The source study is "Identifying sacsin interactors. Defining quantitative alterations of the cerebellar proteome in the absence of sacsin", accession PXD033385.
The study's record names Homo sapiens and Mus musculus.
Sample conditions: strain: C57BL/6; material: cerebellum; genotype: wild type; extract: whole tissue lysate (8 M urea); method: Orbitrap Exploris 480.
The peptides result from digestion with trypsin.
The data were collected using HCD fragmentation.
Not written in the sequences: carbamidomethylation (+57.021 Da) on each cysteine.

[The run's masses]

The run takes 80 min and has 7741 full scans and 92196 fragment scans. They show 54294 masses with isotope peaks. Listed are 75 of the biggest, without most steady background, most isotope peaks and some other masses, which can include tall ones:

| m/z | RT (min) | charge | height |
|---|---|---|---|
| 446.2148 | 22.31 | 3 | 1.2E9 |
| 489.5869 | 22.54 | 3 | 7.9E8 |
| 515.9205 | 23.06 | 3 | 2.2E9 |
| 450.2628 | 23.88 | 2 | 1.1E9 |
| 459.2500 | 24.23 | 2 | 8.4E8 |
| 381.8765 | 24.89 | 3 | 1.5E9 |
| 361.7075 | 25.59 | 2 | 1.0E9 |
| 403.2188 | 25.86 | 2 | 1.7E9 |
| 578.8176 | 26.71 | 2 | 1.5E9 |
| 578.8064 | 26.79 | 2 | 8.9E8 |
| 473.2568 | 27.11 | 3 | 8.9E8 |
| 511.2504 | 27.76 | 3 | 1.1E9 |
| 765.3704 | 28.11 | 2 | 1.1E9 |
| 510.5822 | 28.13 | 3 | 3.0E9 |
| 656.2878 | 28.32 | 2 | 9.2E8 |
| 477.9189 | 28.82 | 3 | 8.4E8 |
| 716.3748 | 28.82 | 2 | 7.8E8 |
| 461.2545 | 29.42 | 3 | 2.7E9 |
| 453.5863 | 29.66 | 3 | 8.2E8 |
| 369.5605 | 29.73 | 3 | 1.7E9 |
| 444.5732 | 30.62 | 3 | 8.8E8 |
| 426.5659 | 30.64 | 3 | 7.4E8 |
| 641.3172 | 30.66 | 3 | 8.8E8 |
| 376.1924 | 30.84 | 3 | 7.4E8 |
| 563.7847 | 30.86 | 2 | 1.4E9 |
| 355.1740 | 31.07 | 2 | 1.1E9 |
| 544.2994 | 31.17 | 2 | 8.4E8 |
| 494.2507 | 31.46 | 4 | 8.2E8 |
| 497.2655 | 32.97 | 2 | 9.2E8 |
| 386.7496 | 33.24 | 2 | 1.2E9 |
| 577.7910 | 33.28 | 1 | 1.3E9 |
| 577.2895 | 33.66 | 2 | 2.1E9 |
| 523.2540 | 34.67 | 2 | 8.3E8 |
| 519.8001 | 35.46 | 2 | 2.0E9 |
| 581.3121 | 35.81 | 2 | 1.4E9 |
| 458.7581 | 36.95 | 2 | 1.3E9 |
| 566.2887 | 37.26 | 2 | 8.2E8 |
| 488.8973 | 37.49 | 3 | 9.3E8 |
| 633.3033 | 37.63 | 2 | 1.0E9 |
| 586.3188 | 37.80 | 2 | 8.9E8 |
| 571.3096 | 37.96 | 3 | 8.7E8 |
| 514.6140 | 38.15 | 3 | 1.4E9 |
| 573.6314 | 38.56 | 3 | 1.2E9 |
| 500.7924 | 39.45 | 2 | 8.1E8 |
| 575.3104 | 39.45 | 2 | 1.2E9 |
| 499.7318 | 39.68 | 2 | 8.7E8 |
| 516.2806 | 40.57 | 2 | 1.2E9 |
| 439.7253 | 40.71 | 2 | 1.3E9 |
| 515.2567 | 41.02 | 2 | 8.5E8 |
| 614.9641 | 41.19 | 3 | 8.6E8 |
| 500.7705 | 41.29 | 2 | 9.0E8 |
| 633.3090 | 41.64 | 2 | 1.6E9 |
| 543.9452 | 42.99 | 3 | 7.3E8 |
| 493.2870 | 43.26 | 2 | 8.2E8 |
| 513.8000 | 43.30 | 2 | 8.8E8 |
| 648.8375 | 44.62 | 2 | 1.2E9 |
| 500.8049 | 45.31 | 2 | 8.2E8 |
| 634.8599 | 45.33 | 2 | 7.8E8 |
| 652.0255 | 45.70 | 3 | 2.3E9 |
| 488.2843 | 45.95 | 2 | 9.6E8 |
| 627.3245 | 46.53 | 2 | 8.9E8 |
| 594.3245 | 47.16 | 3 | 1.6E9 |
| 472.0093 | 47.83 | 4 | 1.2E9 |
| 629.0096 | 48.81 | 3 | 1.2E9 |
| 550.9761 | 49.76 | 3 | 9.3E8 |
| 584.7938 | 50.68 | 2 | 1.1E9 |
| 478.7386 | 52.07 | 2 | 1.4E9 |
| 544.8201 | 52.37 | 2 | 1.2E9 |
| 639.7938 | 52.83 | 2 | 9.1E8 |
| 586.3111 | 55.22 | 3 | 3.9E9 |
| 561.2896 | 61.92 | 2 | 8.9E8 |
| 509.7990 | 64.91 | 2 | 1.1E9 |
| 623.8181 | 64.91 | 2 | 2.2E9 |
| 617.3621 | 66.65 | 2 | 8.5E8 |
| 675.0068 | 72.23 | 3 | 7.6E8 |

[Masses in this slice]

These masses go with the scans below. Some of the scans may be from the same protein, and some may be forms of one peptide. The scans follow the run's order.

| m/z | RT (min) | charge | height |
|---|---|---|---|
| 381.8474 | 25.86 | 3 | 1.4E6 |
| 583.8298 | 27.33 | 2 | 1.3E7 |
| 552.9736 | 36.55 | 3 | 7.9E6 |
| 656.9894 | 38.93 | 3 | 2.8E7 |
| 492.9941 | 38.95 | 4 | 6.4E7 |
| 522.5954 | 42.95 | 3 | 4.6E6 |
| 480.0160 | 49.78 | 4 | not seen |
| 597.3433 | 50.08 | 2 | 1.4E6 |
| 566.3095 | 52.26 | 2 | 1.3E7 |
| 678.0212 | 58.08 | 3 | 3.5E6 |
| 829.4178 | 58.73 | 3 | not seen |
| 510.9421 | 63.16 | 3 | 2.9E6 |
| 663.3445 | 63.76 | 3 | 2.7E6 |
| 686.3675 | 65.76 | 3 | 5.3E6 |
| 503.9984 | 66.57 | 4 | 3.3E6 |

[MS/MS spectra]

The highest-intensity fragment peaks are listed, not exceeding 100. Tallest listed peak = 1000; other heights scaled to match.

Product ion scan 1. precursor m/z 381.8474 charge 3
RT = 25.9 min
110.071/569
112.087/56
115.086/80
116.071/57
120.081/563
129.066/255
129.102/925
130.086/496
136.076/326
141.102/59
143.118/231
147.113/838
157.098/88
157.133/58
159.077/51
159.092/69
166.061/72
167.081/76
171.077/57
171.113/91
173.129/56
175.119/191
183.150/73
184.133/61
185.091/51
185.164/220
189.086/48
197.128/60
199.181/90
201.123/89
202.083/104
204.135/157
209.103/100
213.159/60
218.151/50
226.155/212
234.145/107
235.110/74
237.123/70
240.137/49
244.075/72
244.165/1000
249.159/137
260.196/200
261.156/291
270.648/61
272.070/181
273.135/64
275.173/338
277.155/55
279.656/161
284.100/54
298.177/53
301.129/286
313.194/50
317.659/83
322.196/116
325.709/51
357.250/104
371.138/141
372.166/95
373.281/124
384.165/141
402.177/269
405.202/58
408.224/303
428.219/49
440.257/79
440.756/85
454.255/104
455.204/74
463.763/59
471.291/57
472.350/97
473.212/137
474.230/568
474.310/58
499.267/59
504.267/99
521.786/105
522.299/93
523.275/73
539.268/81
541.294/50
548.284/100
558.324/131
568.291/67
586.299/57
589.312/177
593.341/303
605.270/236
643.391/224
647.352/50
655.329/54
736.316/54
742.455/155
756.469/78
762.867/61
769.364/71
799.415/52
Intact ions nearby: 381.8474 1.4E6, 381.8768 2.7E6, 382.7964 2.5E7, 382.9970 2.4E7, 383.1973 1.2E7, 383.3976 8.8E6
Fragment matches: y1 = 147.11, y2 = 204.14, y3 = 261.16, y4 = 408.22, y5 = 539.27, b4 = 474.23, b5 = 605.27, b6 = 736.32, y1-18 = 129.10, y1-17 = 130.09, y7-18^2 = 384.17, imm R-17 = 112.09, imm F = 120.08
Peptide matches:
#1 RTTDMMFGGK - 99%
Protein: Putative adenosylhomocysteinase 3 (Ahcyl2, Q68FL4)

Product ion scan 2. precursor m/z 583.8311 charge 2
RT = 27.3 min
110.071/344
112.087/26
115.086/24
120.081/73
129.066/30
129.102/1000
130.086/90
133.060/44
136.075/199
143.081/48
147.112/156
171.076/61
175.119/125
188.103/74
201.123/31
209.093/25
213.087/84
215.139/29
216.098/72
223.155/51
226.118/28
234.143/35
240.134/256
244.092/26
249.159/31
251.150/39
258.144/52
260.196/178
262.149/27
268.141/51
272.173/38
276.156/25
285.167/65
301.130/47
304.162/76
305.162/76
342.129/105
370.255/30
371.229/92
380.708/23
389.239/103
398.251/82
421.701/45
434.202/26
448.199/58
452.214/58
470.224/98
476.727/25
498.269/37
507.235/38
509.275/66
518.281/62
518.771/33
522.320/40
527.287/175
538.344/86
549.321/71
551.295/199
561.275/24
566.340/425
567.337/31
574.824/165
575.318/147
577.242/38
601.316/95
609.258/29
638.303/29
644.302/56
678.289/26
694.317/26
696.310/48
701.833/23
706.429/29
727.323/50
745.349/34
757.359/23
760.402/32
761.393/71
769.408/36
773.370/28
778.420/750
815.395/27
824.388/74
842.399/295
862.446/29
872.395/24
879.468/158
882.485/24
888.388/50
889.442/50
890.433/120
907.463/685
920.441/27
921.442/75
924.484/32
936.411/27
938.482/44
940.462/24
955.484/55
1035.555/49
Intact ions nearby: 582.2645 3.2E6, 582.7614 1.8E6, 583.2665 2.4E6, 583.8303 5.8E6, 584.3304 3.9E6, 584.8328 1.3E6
Fragment matches: y2 = 260.20, y3 = 389.24, y5 = 601.32, y7 = 769.41, y8 = 882.49, b2 = 285.17, b3 = 398.25, b5 = 566.34, b7 = 778.42, b8 = 907.46, b9 = 1035.56, b9^2 = 518.28, y3-18 = 371.23, b2-17 = 268.14, b7-18 = 760.40, b7-17 = 761.39, b7-18^2 = 380.71, b8-17 = 890.43, b9-18^2 = 509.28, a3 = 370.26, a5 = 538.34, a8 = 879.47, precursor-18^2 = 574.82, precursor-17^2 = 575.32, int PDE = 342.13, int PDEK = 470.22, imm R-17 = 112.09
Peptide matches:
#1 QRLPAPDEKI - 99%
Protein: Glycogen phosphorylase, muscle form (Pygm, Q9WUB3)

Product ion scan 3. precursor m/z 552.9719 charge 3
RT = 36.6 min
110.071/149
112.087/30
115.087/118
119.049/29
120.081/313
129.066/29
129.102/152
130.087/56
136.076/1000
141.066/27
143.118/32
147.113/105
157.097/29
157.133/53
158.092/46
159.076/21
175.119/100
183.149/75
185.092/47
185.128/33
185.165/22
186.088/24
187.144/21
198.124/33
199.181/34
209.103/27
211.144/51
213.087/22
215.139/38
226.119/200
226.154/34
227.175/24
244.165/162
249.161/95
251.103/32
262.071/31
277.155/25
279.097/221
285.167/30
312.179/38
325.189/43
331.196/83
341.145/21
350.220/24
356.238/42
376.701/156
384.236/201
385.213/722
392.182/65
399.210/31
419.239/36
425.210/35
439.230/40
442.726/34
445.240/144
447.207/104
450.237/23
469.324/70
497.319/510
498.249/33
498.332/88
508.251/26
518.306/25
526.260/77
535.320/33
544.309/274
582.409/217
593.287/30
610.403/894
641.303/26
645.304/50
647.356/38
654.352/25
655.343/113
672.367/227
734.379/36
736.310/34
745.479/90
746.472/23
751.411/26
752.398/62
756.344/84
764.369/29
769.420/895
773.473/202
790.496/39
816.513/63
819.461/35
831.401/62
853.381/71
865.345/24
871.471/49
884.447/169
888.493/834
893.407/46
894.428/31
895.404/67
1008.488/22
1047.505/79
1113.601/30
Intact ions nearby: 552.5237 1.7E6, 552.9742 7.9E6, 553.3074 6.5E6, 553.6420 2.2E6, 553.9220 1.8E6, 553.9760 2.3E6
Fragment matches: y1 = 147.11, y2 = 244.17, y3 = 331.20, y4 = 445.24, y5 = 544.31, y6 = 672.37, y7 = 769.42, y7^2 = 385.21, y8 = 884.45, y8^2 = 442.73, y9 = 1047.51, b2 = 285.17, b3 = 384.24, b4 = 497.32, b4^2 = 249.16, b5 = 610.40, b6 = 773.47, b7 = 888.49, b9 = 1113.60, y1-18 = 129.10, y1-17 = 130.09, y2-18 = 226.15, y3-18^2 = 157.10, y6-18 = 654.35, y6-17 = 655.34, y7-18 = 751.41, y7-17 = 752.40, y7-17^2 = 376.70, b7-17 = 871.47, a3 = 356.24, a4 = 469.32, a5 = 582.41, int SP = 185.09, int PQ-28 = 198.12, int LL-28 = 199.18, int DP = 213.09, int PQ = 226.12, int LL = 227.18, int YD-28 = 251.10, int LY = 277.16, int YD = 279.10, int PQV = 325.19, int DPQ = 341.15, int LYD = 392.18, int PQVN = 439.23, int PQVNS = 526.26, imm R-17 = 112.09, imm Y = 136.08
Peptide matches:
#1 RQVLLYDPQVNSPK - 99%
Protein: Cullin-5 (Cul5, Q9D5V5)

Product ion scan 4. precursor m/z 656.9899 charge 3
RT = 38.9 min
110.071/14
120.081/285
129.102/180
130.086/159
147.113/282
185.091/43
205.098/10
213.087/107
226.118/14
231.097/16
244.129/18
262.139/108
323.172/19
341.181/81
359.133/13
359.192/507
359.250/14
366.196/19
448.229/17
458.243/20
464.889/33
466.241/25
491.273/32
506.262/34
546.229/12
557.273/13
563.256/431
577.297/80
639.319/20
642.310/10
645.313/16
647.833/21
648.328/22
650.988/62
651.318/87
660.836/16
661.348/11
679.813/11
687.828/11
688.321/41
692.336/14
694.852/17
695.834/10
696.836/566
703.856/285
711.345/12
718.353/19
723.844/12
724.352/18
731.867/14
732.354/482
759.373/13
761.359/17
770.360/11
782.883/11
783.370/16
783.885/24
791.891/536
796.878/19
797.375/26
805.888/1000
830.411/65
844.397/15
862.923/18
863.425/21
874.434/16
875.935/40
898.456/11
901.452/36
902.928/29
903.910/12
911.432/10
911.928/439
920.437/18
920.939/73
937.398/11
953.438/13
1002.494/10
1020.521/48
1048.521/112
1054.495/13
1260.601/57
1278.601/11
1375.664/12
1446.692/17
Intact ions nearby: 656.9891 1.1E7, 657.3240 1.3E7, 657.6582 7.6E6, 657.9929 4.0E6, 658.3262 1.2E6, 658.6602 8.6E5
Fragment matches: y1 = 147.11, y2 = 262.14, y3 = 359.19, y4 = 506.26, y5 = 577.30, y8 = 953.44, y12^2 = 703.86, b2 = 205.10, b4 = 448.23, b5 = 563.26, b7 = 759.37, b8^2 = 458.24, b11^2 = 639.32, b12^2 = 696.84, b13^2 = 732.35, b14^2 = 805.89, b16^2 = 911.93, y1-18 = 129.10, y1-17 = 130.09, y2-18 = 244.13, y3-18 = 341.18, y12-18^2 = 694.85, y14-18^2 = 830.41, b5-17 = 546.23, b8-17 = 898.46, b10-17^2 = 557.27, b11-17 = 1260.60, b12-18^2 = 687.83, b12-17^2 = 688.32, b13-17^2 = 723.84, b14-18^2 = 796.88, b14-17^2 = 797.38, b16-18^2 = 902.93, precursor-18^3 = 650.99, precursor-17^3 = 651.32, int DP-28 = 185.09, int DP = 213.09, imm F = 120.08, b13-17^2+i = 724.35
Peptide matches:
#1 FGSRDPVRTNFDAFPDK - 99%
Protein: Glycogen phosphorylase, muscle form (Pygm, Q9WUB3)

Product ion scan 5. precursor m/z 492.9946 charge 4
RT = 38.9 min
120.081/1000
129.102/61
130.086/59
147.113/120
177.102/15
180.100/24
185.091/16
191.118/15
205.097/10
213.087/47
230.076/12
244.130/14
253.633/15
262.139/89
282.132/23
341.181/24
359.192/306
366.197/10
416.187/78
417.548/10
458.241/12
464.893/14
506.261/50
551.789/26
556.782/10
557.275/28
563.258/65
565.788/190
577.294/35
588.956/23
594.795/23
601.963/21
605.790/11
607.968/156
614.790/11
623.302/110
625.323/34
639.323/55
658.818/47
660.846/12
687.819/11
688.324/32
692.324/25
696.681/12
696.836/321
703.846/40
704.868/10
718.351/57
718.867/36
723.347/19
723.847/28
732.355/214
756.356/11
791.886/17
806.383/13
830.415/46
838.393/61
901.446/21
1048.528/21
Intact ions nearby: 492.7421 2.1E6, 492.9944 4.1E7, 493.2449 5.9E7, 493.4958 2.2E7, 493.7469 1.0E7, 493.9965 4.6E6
The same neutral mass as scan 4, in a different charge state and at about the same time. The peaks in common include scan 4's b11^2, b12^2, b13^2, y1, y2, y3, y4 and y5.
Fragment matches: y1 = 147.11, y2 = 262.14, y3 = 359.19, y3^2 = 180.10, y4 = 506.26, y4^2 = 253.63, y5 = 577.29, y6 = 692.32, y10^2 = 605.79, y15^3 = 588.96, y16^3 = 607.97, b2 = 205.10, b5 = 563.26, b5^2 = 282.13, b8^2 = 458.24, b10^2 = 565.79, b11^2 = 639.32, b12^2 = 696.84, b12^3 = 464.89, b13^2 = 732.36, y1-18 = 129.10, y1-17 = 130.09, y2-18 = 244.13, y3-18 = 341.18, y14-18^2 = 830.42, b10-18^2 = 556.78, b10-17^2 = 557.28, b12-17^2 = 688.32, b13-18^2 = 723.35, b13-17^2 = 723.85, a2 = 177.10, int DP-28 = 185.09, int DP = 213.09, int GSRD = 416.19, imm F = 120.08
Peptide matches:
#1 FGSRDPVRTNFDAFPDK - 99%
Protein: Glycogen phosphorylase, muscle form (Pygm, Q9WUB3)

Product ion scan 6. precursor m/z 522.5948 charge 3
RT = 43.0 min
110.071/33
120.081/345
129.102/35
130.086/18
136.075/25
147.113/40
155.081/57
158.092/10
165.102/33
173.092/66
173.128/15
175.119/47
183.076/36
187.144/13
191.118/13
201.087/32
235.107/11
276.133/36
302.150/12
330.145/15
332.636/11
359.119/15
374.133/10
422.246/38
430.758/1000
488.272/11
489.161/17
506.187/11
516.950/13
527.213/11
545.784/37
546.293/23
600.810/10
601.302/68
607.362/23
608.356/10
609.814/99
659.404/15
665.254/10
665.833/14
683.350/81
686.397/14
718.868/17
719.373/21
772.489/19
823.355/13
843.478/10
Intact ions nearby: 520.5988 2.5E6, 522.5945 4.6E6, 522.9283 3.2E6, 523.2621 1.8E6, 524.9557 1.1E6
Fragment matches: y1 = 175.12, y5 = 607.36, y7^2 = 430.76, y8^2 = 488.27, y9^2 = 545.78, y10^2 = 609.81, y11^2 = 683.35, y12^2 = 718.87, b2 = 201.09, y1-17 = 158.09, y3-18^2 = 165.10, y7-17 = 843.48, y7-17^2 = 422.25, y10-18^2 = 600.81, y10-17^2 = 601.30, b2-18 = 183.08, b3-18 = 330.15, a2 = 173.09, int FQ = 276.13, int QDD = 359.12, int FQDD = 506.19, int PRFLTA = 686.40, imm F = 120.08, y12^2+i = 719.37
Peptide matches:
#1 EAFQDDPRFLTAR - 99%
Protein: Cullin-5 (Cul5, Q9D5V5)

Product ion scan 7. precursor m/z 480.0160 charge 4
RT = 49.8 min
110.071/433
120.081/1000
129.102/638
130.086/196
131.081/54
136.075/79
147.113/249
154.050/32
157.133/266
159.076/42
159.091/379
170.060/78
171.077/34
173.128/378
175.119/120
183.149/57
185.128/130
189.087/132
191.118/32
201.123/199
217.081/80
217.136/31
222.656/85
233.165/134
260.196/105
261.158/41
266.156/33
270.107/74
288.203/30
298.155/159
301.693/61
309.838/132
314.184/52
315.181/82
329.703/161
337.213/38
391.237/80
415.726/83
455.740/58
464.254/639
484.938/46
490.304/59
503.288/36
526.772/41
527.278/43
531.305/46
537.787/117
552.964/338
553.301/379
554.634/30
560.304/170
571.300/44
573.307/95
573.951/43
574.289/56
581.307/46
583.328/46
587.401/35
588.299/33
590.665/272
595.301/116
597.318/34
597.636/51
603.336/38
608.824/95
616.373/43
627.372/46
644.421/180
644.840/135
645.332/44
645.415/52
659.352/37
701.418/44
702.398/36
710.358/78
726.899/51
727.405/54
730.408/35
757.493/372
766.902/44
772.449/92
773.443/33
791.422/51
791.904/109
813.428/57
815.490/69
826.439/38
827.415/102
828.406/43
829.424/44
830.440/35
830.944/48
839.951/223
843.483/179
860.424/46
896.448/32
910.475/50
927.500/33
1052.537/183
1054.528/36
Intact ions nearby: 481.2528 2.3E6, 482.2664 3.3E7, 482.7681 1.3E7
Fragment matches: y1 = 175.12, y2 = 288.20, y3^2 = 222.66, y5^2 = 329.70, y7 = 830.44, y7^2 = 415.73, y8 = 927.50, y8^2 = 464.25, y8^3 = 309.84, y9^2 = 537.79, y10^2 = 573.31, y11^2 = 608.82, y15^3 = 552.96, y16^3 = 590.67, b2 = 261.16, b4 = 531.31, b4^2 = 266.16, b7 = 772.45, b8 = 843.48, y7-17 = 813.43, y8-17 = 910.48, y8-17^2 = 455.74, a2 = 233.17, a8 = 815.49, int PGD = 270.11, imm F = 120.08, y15^3+i = 553.30
Peptide matches:
#1 FLNRVAAAFPGDVDRLR - 99%
Protein: Glycogen phosphorylase, muscle form (Pygm, Q9WUB3)

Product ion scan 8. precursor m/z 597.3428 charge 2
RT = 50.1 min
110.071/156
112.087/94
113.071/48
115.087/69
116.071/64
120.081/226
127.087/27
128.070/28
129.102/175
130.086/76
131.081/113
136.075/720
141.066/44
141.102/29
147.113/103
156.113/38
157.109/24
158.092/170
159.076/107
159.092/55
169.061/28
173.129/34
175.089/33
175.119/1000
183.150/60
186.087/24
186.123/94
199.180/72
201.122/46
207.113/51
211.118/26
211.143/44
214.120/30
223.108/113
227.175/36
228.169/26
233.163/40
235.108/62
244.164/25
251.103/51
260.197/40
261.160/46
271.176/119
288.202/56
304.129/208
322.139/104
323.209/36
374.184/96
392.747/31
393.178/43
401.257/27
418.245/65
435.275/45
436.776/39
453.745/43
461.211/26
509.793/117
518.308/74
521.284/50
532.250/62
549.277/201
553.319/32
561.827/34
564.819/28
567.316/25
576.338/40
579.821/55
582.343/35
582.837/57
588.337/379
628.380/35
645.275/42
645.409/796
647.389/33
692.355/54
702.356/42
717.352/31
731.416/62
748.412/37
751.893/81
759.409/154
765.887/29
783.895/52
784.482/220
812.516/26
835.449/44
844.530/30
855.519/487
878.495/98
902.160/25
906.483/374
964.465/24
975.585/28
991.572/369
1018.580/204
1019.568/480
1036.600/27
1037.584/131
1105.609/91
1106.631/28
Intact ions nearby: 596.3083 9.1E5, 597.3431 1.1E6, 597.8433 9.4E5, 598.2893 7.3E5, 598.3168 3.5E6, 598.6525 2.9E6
Fragment matches: y1 = 175.12, y2 = 288.20, y3 = 435.28, y5 = 645.41, y5^2 = 323.21, y6^2 = 401.26, y7^2 = 436.78, y8^2 = 518.31, y9^2 = 561.83, b2 = 159.08, b3 = 322.14, b4 = 393.18, b5 = 549.28, b7 = 759.41, b8 = 906.48, b8^2 = 453.75, b9 = 1019.57, y1-18 = 157.11, y1-17 = 158.09, y2-17 = 271.18, y3-17 = 418.25, y5-17 = 628.38, y6-17 = 784.48, y6-17^2 = 392.75, y7-17 = 855.52, y8-17 = 1018.58, y8-17^2 = 509.79, y9-17 = 1105.61, b2-18 = 141.07, b3-18 = 304.13, b5-17 = 532.25, a2 = 131.08, a5 = 521.28, a7 = 731.42, a9 = 991.57, precursor-18^2 = 588.34, int PI-28 = 183.15, int YA-28 = 207.11, int PI = 211.14, int SY-28 = 223.11, int IF-28 = 233.16, int YA = 235.11, int SY = 251.10, int IF = 261.16, imm R-17 = 112.09, imm F = 120.08, imm Y = 136.08
Peptide matches:
#1 ASYARPIFLR - 99%
Protein: Long-chain fatty acid transport protein 1 (Slc27a1, Q60714)

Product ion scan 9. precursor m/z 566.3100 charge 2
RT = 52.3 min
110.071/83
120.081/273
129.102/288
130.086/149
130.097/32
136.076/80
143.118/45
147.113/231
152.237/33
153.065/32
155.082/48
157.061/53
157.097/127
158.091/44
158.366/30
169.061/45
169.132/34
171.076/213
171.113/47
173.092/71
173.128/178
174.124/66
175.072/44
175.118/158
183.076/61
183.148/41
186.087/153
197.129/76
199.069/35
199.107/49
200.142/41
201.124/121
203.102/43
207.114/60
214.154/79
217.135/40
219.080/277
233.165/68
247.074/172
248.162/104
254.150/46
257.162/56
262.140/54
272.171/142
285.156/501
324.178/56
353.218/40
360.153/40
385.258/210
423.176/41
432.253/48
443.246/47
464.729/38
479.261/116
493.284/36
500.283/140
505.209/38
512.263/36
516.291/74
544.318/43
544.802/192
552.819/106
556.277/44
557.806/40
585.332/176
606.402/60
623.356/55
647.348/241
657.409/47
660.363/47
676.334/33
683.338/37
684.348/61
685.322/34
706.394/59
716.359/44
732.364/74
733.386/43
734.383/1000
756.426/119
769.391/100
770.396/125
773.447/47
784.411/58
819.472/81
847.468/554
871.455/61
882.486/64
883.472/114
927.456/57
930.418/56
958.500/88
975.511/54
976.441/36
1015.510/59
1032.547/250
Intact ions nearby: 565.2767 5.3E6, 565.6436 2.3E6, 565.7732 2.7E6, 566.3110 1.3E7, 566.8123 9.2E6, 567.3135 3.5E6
Fragment matches: y1 = 175.12, y2 = 272.17, y3 = 385.26, y4 = 500.28, y5 = 647.35, y5^2 = 324.18, y6 = 734.38, y7 = 847.47, y9 = 1032.55, b2 = 157.10, b3 = 285.16, y1-17 = 158.09, y8-17 = 958.50, y8-18^2 = 479.26, a2 = 129.10, a3 = 257.16, int IS-28 = 173.13, int GQ = 186.09, int IS = 201.12, imm F = 120.08
Peptide matches:
#1 VGQISFDLPR - 99%
Protein: Mitochondrial inner membrane m-AAA protease component AFG3L2 (Afg3l2, Q8JZQ2)

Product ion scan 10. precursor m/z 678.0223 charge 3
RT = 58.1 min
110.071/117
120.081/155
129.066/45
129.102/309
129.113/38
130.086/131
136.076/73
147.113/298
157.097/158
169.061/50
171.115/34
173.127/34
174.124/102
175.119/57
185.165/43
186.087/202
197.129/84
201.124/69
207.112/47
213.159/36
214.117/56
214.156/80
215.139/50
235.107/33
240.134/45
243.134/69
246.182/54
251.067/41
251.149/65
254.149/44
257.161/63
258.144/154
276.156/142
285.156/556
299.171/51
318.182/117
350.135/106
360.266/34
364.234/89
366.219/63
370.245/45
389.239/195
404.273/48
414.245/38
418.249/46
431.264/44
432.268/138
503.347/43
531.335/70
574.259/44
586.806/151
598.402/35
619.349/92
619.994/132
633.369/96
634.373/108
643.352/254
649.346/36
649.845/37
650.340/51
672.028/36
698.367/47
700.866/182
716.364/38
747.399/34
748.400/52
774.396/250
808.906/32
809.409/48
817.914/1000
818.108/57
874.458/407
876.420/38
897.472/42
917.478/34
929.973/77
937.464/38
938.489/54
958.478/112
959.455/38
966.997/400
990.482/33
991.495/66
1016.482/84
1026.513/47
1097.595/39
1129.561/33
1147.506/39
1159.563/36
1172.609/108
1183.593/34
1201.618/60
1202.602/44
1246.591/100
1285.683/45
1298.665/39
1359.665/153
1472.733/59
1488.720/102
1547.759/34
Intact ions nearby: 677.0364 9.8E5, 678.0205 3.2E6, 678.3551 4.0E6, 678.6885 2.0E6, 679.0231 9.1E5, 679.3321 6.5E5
Against scan 9, the neutral mass is about 900.44 Da heavier. Shared peaks include scan 9's b2 and b3. Moved by the same mass, divided by the ion's charge: scan 9's y2 to 1172.61 (y10 here), y3 to 1285.68 (y11 here), y5^2 to 774.40 (y13^2 here).
Fragment matches: y1 = 147.11, y2 = 276.16, y3 = 389.24, y5 = 619.35, y10 = 1172.61, y10^2 = 586.81, y11 = 1285.68, y11^2 = 643.35, y12^2 = 700.87, y13^2 = 774.40, y14^2 = 817.91, y15^2 = 874.46, y16^2 = 938.49, y17^2 = 967.00, b2 = 157.10, b3 = 285.16, b12^2 = 649.85, y1-17 = 130.09, y2-18 = 258.14, y6-18 = 716.36, y14-18^2 = 808.91, y14-17^2 = 809.41, y16-17^2 = 929.97, y17-17^2 = 958.48, a2 = 129.10, a3 = 257.16, int IS-28 = 173.13, int VL-28 = 185.17, int GQ = 186.09, int IS = 201.12, int SF-28 = 207.11, int VL = 213.16, int LE-28 = 215.14, int SF = 235.11, int LE = 243.13, int GQI = 299.17, int SFD = 350.14, imm F = 120.08, imm R = 129.11
Peptide matches:
#1 VGQISFDLPRQGDMVLEK - 99%
Protein: Mitochondrial inner membrane m-AAA protease component AFG3L2 (Afg3l2, Q8JZQ2)

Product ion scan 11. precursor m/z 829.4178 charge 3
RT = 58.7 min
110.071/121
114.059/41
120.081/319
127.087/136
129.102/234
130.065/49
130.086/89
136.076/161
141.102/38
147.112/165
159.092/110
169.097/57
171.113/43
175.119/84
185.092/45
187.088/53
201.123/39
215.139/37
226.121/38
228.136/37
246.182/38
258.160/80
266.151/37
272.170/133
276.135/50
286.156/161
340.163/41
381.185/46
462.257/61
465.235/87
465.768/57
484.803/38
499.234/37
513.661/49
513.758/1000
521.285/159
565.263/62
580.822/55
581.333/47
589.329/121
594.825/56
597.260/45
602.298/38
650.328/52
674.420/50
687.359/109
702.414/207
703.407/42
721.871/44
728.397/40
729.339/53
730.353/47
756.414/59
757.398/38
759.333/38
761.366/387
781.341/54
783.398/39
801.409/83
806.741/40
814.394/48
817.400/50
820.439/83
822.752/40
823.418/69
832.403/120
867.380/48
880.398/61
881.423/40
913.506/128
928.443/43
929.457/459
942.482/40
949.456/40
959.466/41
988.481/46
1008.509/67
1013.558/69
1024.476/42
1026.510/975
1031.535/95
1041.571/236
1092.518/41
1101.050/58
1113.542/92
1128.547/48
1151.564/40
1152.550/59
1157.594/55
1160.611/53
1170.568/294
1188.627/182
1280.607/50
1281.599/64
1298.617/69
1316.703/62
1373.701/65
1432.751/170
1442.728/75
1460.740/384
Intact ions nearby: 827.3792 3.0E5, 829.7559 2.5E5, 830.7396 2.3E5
Fragment matches: y1 = 147.11, y2 = 246.18, y4 = 462.26, y7 = 761.37, y7^2 = 381.19, y8 = 832.40, y9 = 929.46, y9^2 = 465.24, y10 = 1026.51, y10^2 = 513.76, y11 = 1113.54, y12 = 1170.57, y13 = 1298.62, y18^2 = 949.46, y20^2 = 1101.05, b2 = 286.16, b4 = 589.33, b5 = 702.41, b7 = 913.51, b8 = 1041.57, b8^2 = 521.29, b9 = 1188.63, b9^2 = 594.83, b10 = 1316.70, b11 = 1373.70, b11^2 = 687.36, b12 = 1460.74, y1-18 = 129.10, y1-17 = 130.09, y8-18 = 814.39, y10-18 = 1008.51, y12-18 = 1152.55, y13-18 = 1280.61, y13-17 = 1281.60, b10-17^2 = 650.33, b12-18 = 1442.73, b12-18^2 = 721.87, a2 = 258.16, a12 = 1432.75, precursor-18^3 = 823.42, int PA-28 = 141.10, int PA = 169.10, int SP = 185.09, int PPA = 266.15, int QF = 276.14, int PNQ = 340.16, int PPAPSD = 565.26, imm F = 120.08, imm W = 159.09
Peptide matches:
#1 VWFRIPNQFQGSPPAPSDESVK - 99%
Protein: Heme-binding protein 1 (Hebp1, Q9R257)

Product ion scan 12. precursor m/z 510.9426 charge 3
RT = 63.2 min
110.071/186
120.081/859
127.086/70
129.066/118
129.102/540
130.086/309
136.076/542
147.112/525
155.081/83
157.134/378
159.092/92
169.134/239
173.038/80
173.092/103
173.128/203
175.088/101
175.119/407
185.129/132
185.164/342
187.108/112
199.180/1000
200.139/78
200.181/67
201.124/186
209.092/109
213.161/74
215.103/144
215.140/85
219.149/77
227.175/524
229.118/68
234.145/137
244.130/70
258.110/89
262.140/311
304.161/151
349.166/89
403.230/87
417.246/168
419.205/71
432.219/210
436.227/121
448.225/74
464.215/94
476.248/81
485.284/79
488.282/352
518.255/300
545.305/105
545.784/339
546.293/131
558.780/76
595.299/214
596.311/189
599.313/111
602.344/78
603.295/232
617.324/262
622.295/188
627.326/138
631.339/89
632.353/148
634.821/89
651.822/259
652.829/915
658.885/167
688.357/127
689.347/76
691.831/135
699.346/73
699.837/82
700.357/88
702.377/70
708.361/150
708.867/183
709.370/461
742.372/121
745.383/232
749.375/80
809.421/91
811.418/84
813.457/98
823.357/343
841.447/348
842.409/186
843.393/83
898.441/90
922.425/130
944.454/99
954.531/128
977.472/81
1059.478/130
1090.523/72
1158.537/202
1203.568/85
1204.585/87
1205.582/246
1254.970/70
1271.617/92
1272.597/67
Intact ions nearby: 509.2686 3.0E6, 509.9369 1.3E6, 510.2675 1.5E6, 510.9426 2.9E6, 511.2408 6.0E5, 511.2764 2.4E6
Fragment matches: y1 = 147.11, y2 = 262.14, y3 = 464.22, y7 = 977.47, y8^2 = 545.78, y9 = 1205.58, y9^2 = 603.30, y10^2 = 652.83, y11^2 = 709.37, b2 = 227.18, y1-18 = 129.10, y1-17 = 130.09, y2-18 = 244.13, a2 = 199.18, imm W = 159.09, a2+i = 200.18
Peptide matches:
#1 ILVDLERLDW[Oxidation]DK - 75%
Protein: Glycogen phosphorylase, muscle form (Pygm, Q9WUB3), if the peptide is right

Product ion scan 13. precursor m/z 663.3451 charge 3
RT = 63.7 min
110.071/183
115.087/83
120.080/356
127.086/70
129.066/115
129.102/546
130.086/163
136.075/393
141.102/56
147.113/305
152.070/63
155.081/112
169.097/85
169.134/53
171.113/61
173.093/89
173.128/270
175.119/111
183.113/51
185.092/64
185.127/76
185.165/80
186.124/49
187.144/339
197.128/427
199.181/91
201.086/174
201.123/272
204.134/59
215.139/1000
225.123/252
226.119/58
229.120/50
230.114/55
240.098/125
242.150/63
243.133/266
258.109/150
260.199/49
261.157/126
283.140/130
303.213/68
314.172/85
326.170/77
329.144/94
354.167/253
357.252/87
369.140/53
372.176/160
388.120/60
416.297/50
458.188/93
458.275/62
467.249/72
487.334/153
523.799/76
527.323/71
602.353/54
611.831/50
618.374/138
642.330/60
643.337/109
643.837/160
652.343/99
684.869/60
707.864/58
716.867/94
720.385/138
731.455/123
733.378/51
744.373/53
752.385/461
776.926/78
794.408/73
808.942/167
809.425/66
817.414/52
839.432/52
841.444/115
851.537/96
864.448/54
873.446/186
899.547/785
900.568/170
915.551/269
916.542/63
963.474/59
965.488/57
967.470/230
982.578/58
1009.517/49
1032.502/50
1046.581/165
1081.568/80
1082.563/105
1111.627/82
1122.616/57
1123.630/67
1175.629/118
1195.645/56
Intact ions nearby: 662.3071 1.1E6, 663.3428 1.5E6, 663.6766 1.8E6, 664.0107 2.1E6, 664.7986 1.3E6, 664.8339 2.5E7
Fragment matches: y1 = 147.11, y2 = 303.21, y3 = 416.30, y4 = 487.33, y5 = 618.37, y6 = 731.46, y8 = 899.55, y9 = 1046.58, y9^2 = 523.80, y10 = 1175.63, y11^2 = 652.34, y12^2 = 716.87, y13^2 = 752.39, y15^2 = 873.45, b2 = 243.13, b3 = 372.18, y1-18 = 129.10, y1-17 = 130.09, y9-64 = 982.58, y10-64 = 1111.63, y11-18^2 = 643.34, y11-17^2 = 643.84, y12-64^2 = 684.87, y12-18^2 = 707.86, y13-64^2 = 720.39, y15-64^2 = 841.44, y15-18^2 = 864.45, b2-18 = 225.12, b3-18 = 354.17, b4-18 = 467.25, a2 = 215.14, int PA-28 = 141.10, int PA = 169.10, int AE-28 = 173.09, int IA = 185.13, int AE = 201.09, int EQ-28 = 230.11, int EQ-18 = 240.10, int EQ = 258.11, int EIA = 314.17, int AEQ = 329.14, int AEQE = 458.19
Peptide matches:
#1 EIEIAEQEM[Oxidation]PALMALRK - 99%
Protein: Putative adenosylhomocysteinase 3 (Ahcyl2, Q68FL4)

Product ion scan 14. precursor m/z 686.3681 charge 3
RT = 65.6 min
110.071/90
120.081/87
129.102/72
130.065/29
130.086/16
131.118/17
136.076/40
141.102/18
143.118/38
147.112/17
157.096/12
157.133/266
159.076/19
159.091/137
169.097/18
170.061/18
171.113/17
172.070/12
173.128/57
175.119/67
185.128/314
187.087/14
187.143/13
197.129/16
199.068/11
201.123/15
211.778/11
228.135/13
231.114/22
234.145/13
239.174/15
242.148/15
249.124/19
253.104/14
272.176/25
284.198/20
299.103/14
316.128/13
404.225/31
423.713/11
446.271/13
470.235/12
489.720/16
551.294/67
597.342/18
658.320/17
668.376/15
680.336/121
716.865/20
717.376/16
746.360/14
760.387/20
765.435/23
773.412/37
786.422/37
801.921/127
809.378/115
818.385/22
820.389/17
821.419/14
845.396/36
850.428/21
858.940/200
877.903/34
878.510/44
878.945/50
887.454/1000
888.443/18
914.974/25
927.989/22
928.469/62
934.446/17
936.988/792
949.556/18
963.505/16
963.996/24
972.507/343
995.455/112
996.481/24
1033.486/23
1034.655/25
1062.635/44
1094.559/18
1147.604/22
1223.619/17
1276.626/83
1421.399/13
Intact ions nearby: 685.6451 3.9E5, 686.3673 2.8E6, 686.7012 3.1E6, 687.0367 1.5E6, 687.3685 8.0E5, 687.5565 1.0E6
Fragment matches: y1 = 175.12, y3 = 404.23, y4 = 551.29, y5 = 680.34, y6 = 809.38, y7 = 995.46, y10 = 1276.63, y11^2 = 716.87, y12^2 = 773.41, y13^2 = 801.92, y14^2 = 858.94, y15^2 = 887.45, y16^2 = 936.99, y17^2 = 972.51, b2 = 185.13, b3 = 284.20, b9 = 878.51, b10 = 949.56, b11 = 1062.64, y7-17^2 = 489.72, y14-17^2 = 850.43, y15-17^2 = 878.95, y16-18^2 = 927.99, y16-17^2 = 928.47, y17-18^2 = 963.51, y17-17^2 = 964.00, a2 = 157.13, int VG-28 = 129.10, int PA-28 = 141.10, int AV-28 = 143.12, int VG = 157.10, int PA = 169.10, int AV = 171.11, int GN = 172.07, int AVG = 228.14, int FT-18 = 231.11, int FT = 249.12, int WE = 316.13, imm F = 120.08, imm W = 159.09
Peptide matches:
#1 LAVGNGLRPAIWEEFTQR - 99%
Protein: Long-chain fatty acid transport protein 1 (Slc27a1, Q60714)

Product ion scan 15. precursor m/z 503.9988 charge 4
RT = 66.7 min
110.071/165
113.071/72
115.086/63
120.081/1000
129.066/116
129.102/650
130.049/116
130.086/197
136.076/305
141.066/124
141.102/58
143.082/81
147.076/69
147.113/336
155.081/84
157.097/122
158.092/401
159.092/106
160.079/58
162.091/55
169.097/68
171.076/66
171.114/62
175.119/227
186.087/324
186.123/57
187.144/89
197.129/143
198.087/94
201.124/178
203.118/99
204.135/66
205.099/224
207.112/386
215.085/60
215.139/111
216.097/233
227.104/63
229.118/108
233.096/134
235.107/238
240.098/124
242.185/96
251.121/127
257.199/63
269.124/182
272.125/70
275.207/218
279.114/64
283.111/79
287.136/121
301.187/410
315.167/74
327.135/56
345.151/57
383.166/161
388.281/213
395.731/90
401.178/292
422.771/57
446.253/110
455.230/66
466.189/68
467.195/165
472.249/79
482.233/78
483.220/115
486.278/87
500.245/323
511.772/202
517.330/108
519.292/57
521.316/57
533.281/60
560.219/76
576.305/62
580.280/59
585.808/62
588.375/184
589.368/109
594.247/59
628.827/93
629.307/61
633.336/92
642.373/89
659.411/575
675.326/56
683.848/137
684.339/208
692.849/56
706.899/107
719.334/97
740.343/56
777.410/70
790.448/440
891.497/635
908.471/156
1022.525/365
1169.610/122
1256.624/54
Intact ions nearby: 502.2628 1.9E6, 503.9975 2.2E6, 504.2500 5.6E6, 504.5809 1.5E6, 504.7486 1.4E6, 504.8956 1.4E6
Fragment matches: y1 = 147.11, y2 = 275.21, y4 = 517.33, y5 = 588.38, y6 = 659.41, y7 = 790.45, y7^2 = 395.73, y8 = 891.50, y8^2 = 446.25, y9 = 1022.53, y9^2 = 511.77, y10 = 1169.61, y11 = 1256.62, y11^2 = 628.83, y12^2 = 692.85, b2 = 186.09, b3 = 287.14, b4 = 401.18, b5 = 500.25, y1-18 = 129.10, y1-17 = 130.09, y2-18 = 257.20, y6-17 = 642.37, y10-18^2 = 576.31, y12-18^2 = 683.85, y12-17^2 = 684.34, b3-18 = 269.12, b4-18 = 383.17, b5-18 = 482.23, b5-17 = 483.22, a2 = 158.09, a5 = 472.25, int AA-28 = 115.09, int AA = 143.08, int TN-18 = 198.09, int VE-28 = 201.12, int MT-28 = 205.10, int SF-28 = 207.11, int MT-18 = 215.09, int TN = 216.10, int VE = 229.12, int MT = 233.10, int SF = 235.11, int IK = 242.19, int FM-28 = 251.12, int AAE = 272.13, int FM = 279.11, int TNV = 315.17, int SFMT = 467.20, imm F = 120.08
Peptide matches:
#1 NATNVEQSFMTMAAEIKK - 99%
Protein: Ras-related protein Rab-1A (Rab1a, P62821)

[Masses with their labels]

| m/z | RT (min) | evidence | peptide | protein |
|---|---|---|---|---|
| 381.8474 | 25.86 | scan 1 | RTTDMMFGGK | Ahcyl2 |
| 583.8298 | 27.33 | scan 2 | QRLPAPDEKI | Pygm |
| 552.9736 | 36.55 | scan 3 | RQVLLYDPQVNSPK | Cul5 |
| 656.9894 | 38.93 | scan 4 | FGSRDPVRTNFDAFPDK | Pygm |
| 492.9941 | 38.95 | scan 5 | FGSRDPVRTNFDAFPDK | Pygm |
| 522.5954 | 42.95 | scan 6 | EAFQDDPRFLTAR | Cul5 |
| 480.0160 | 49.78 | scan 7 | FLNRVAAAFPGDVDRLR | Pygm |
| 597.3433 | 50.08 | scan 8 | ASYARPIFLR | Slc27a1 |
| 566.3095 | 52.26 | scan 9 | VGQISFDLPR | Afg3l2 |
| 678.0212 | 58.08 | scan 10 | VGQISFDLPRQGDMVLEK | Afg3l2 |
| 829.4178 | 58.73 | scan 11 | VWFRIPNQFQGSPPAPSDESVK | Hebp1 |
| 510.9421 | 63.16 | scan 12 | ILVDLERLDW[Oxidation]DK (uncertain) | Pygm, if the peptide is right |
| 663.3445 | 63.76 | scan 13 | EIEIAEQEM[Oxidation]PALMALRK | Ahcyl2 |
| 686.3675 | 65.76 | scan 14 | LAVGNGLRPAIWEEFTQR | Slc27a1 |
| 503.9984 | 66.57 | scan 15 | NATNVEQSFMTMAAEIKK | Rab1a |

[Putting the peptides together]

- Scans 1 and 13: 2 peptides of Putative adenosylhomocysteinase 3 (Ahcyl2, Q68FL4). These scans cover residues 202-218 and 386-395 of its 613 residues.
- Scans 2, 4, 5 and 7: 3 peptides of Glycogen phosphorylase, muscle form (Pygm, Q9WUB3). These scans cover residues 317-333, 411-427 and 833-842 of its 842 residues. Scan 12 may belong here too.
- Scans 3 and 6: 2 peptides of Cullin-5 (Cul5, Q9D5V5). These scans cover residues 357-369 and 645-658 of its 780 residues.
- Scans 8 and 14: 2 peptides of Long-chain fatty acid transport protein 1 (Slc27a1, Q60714). These scans cover residues 360-377 and 577-586 of its 646 residues.
- Scans 9 and 10: 2 peptides of Mitochondrial inner membrane m-AAA protease component AFG3L2 (Afg3l2, Q8JZQ2). These scans cover residues 669-686 of its 802 residues.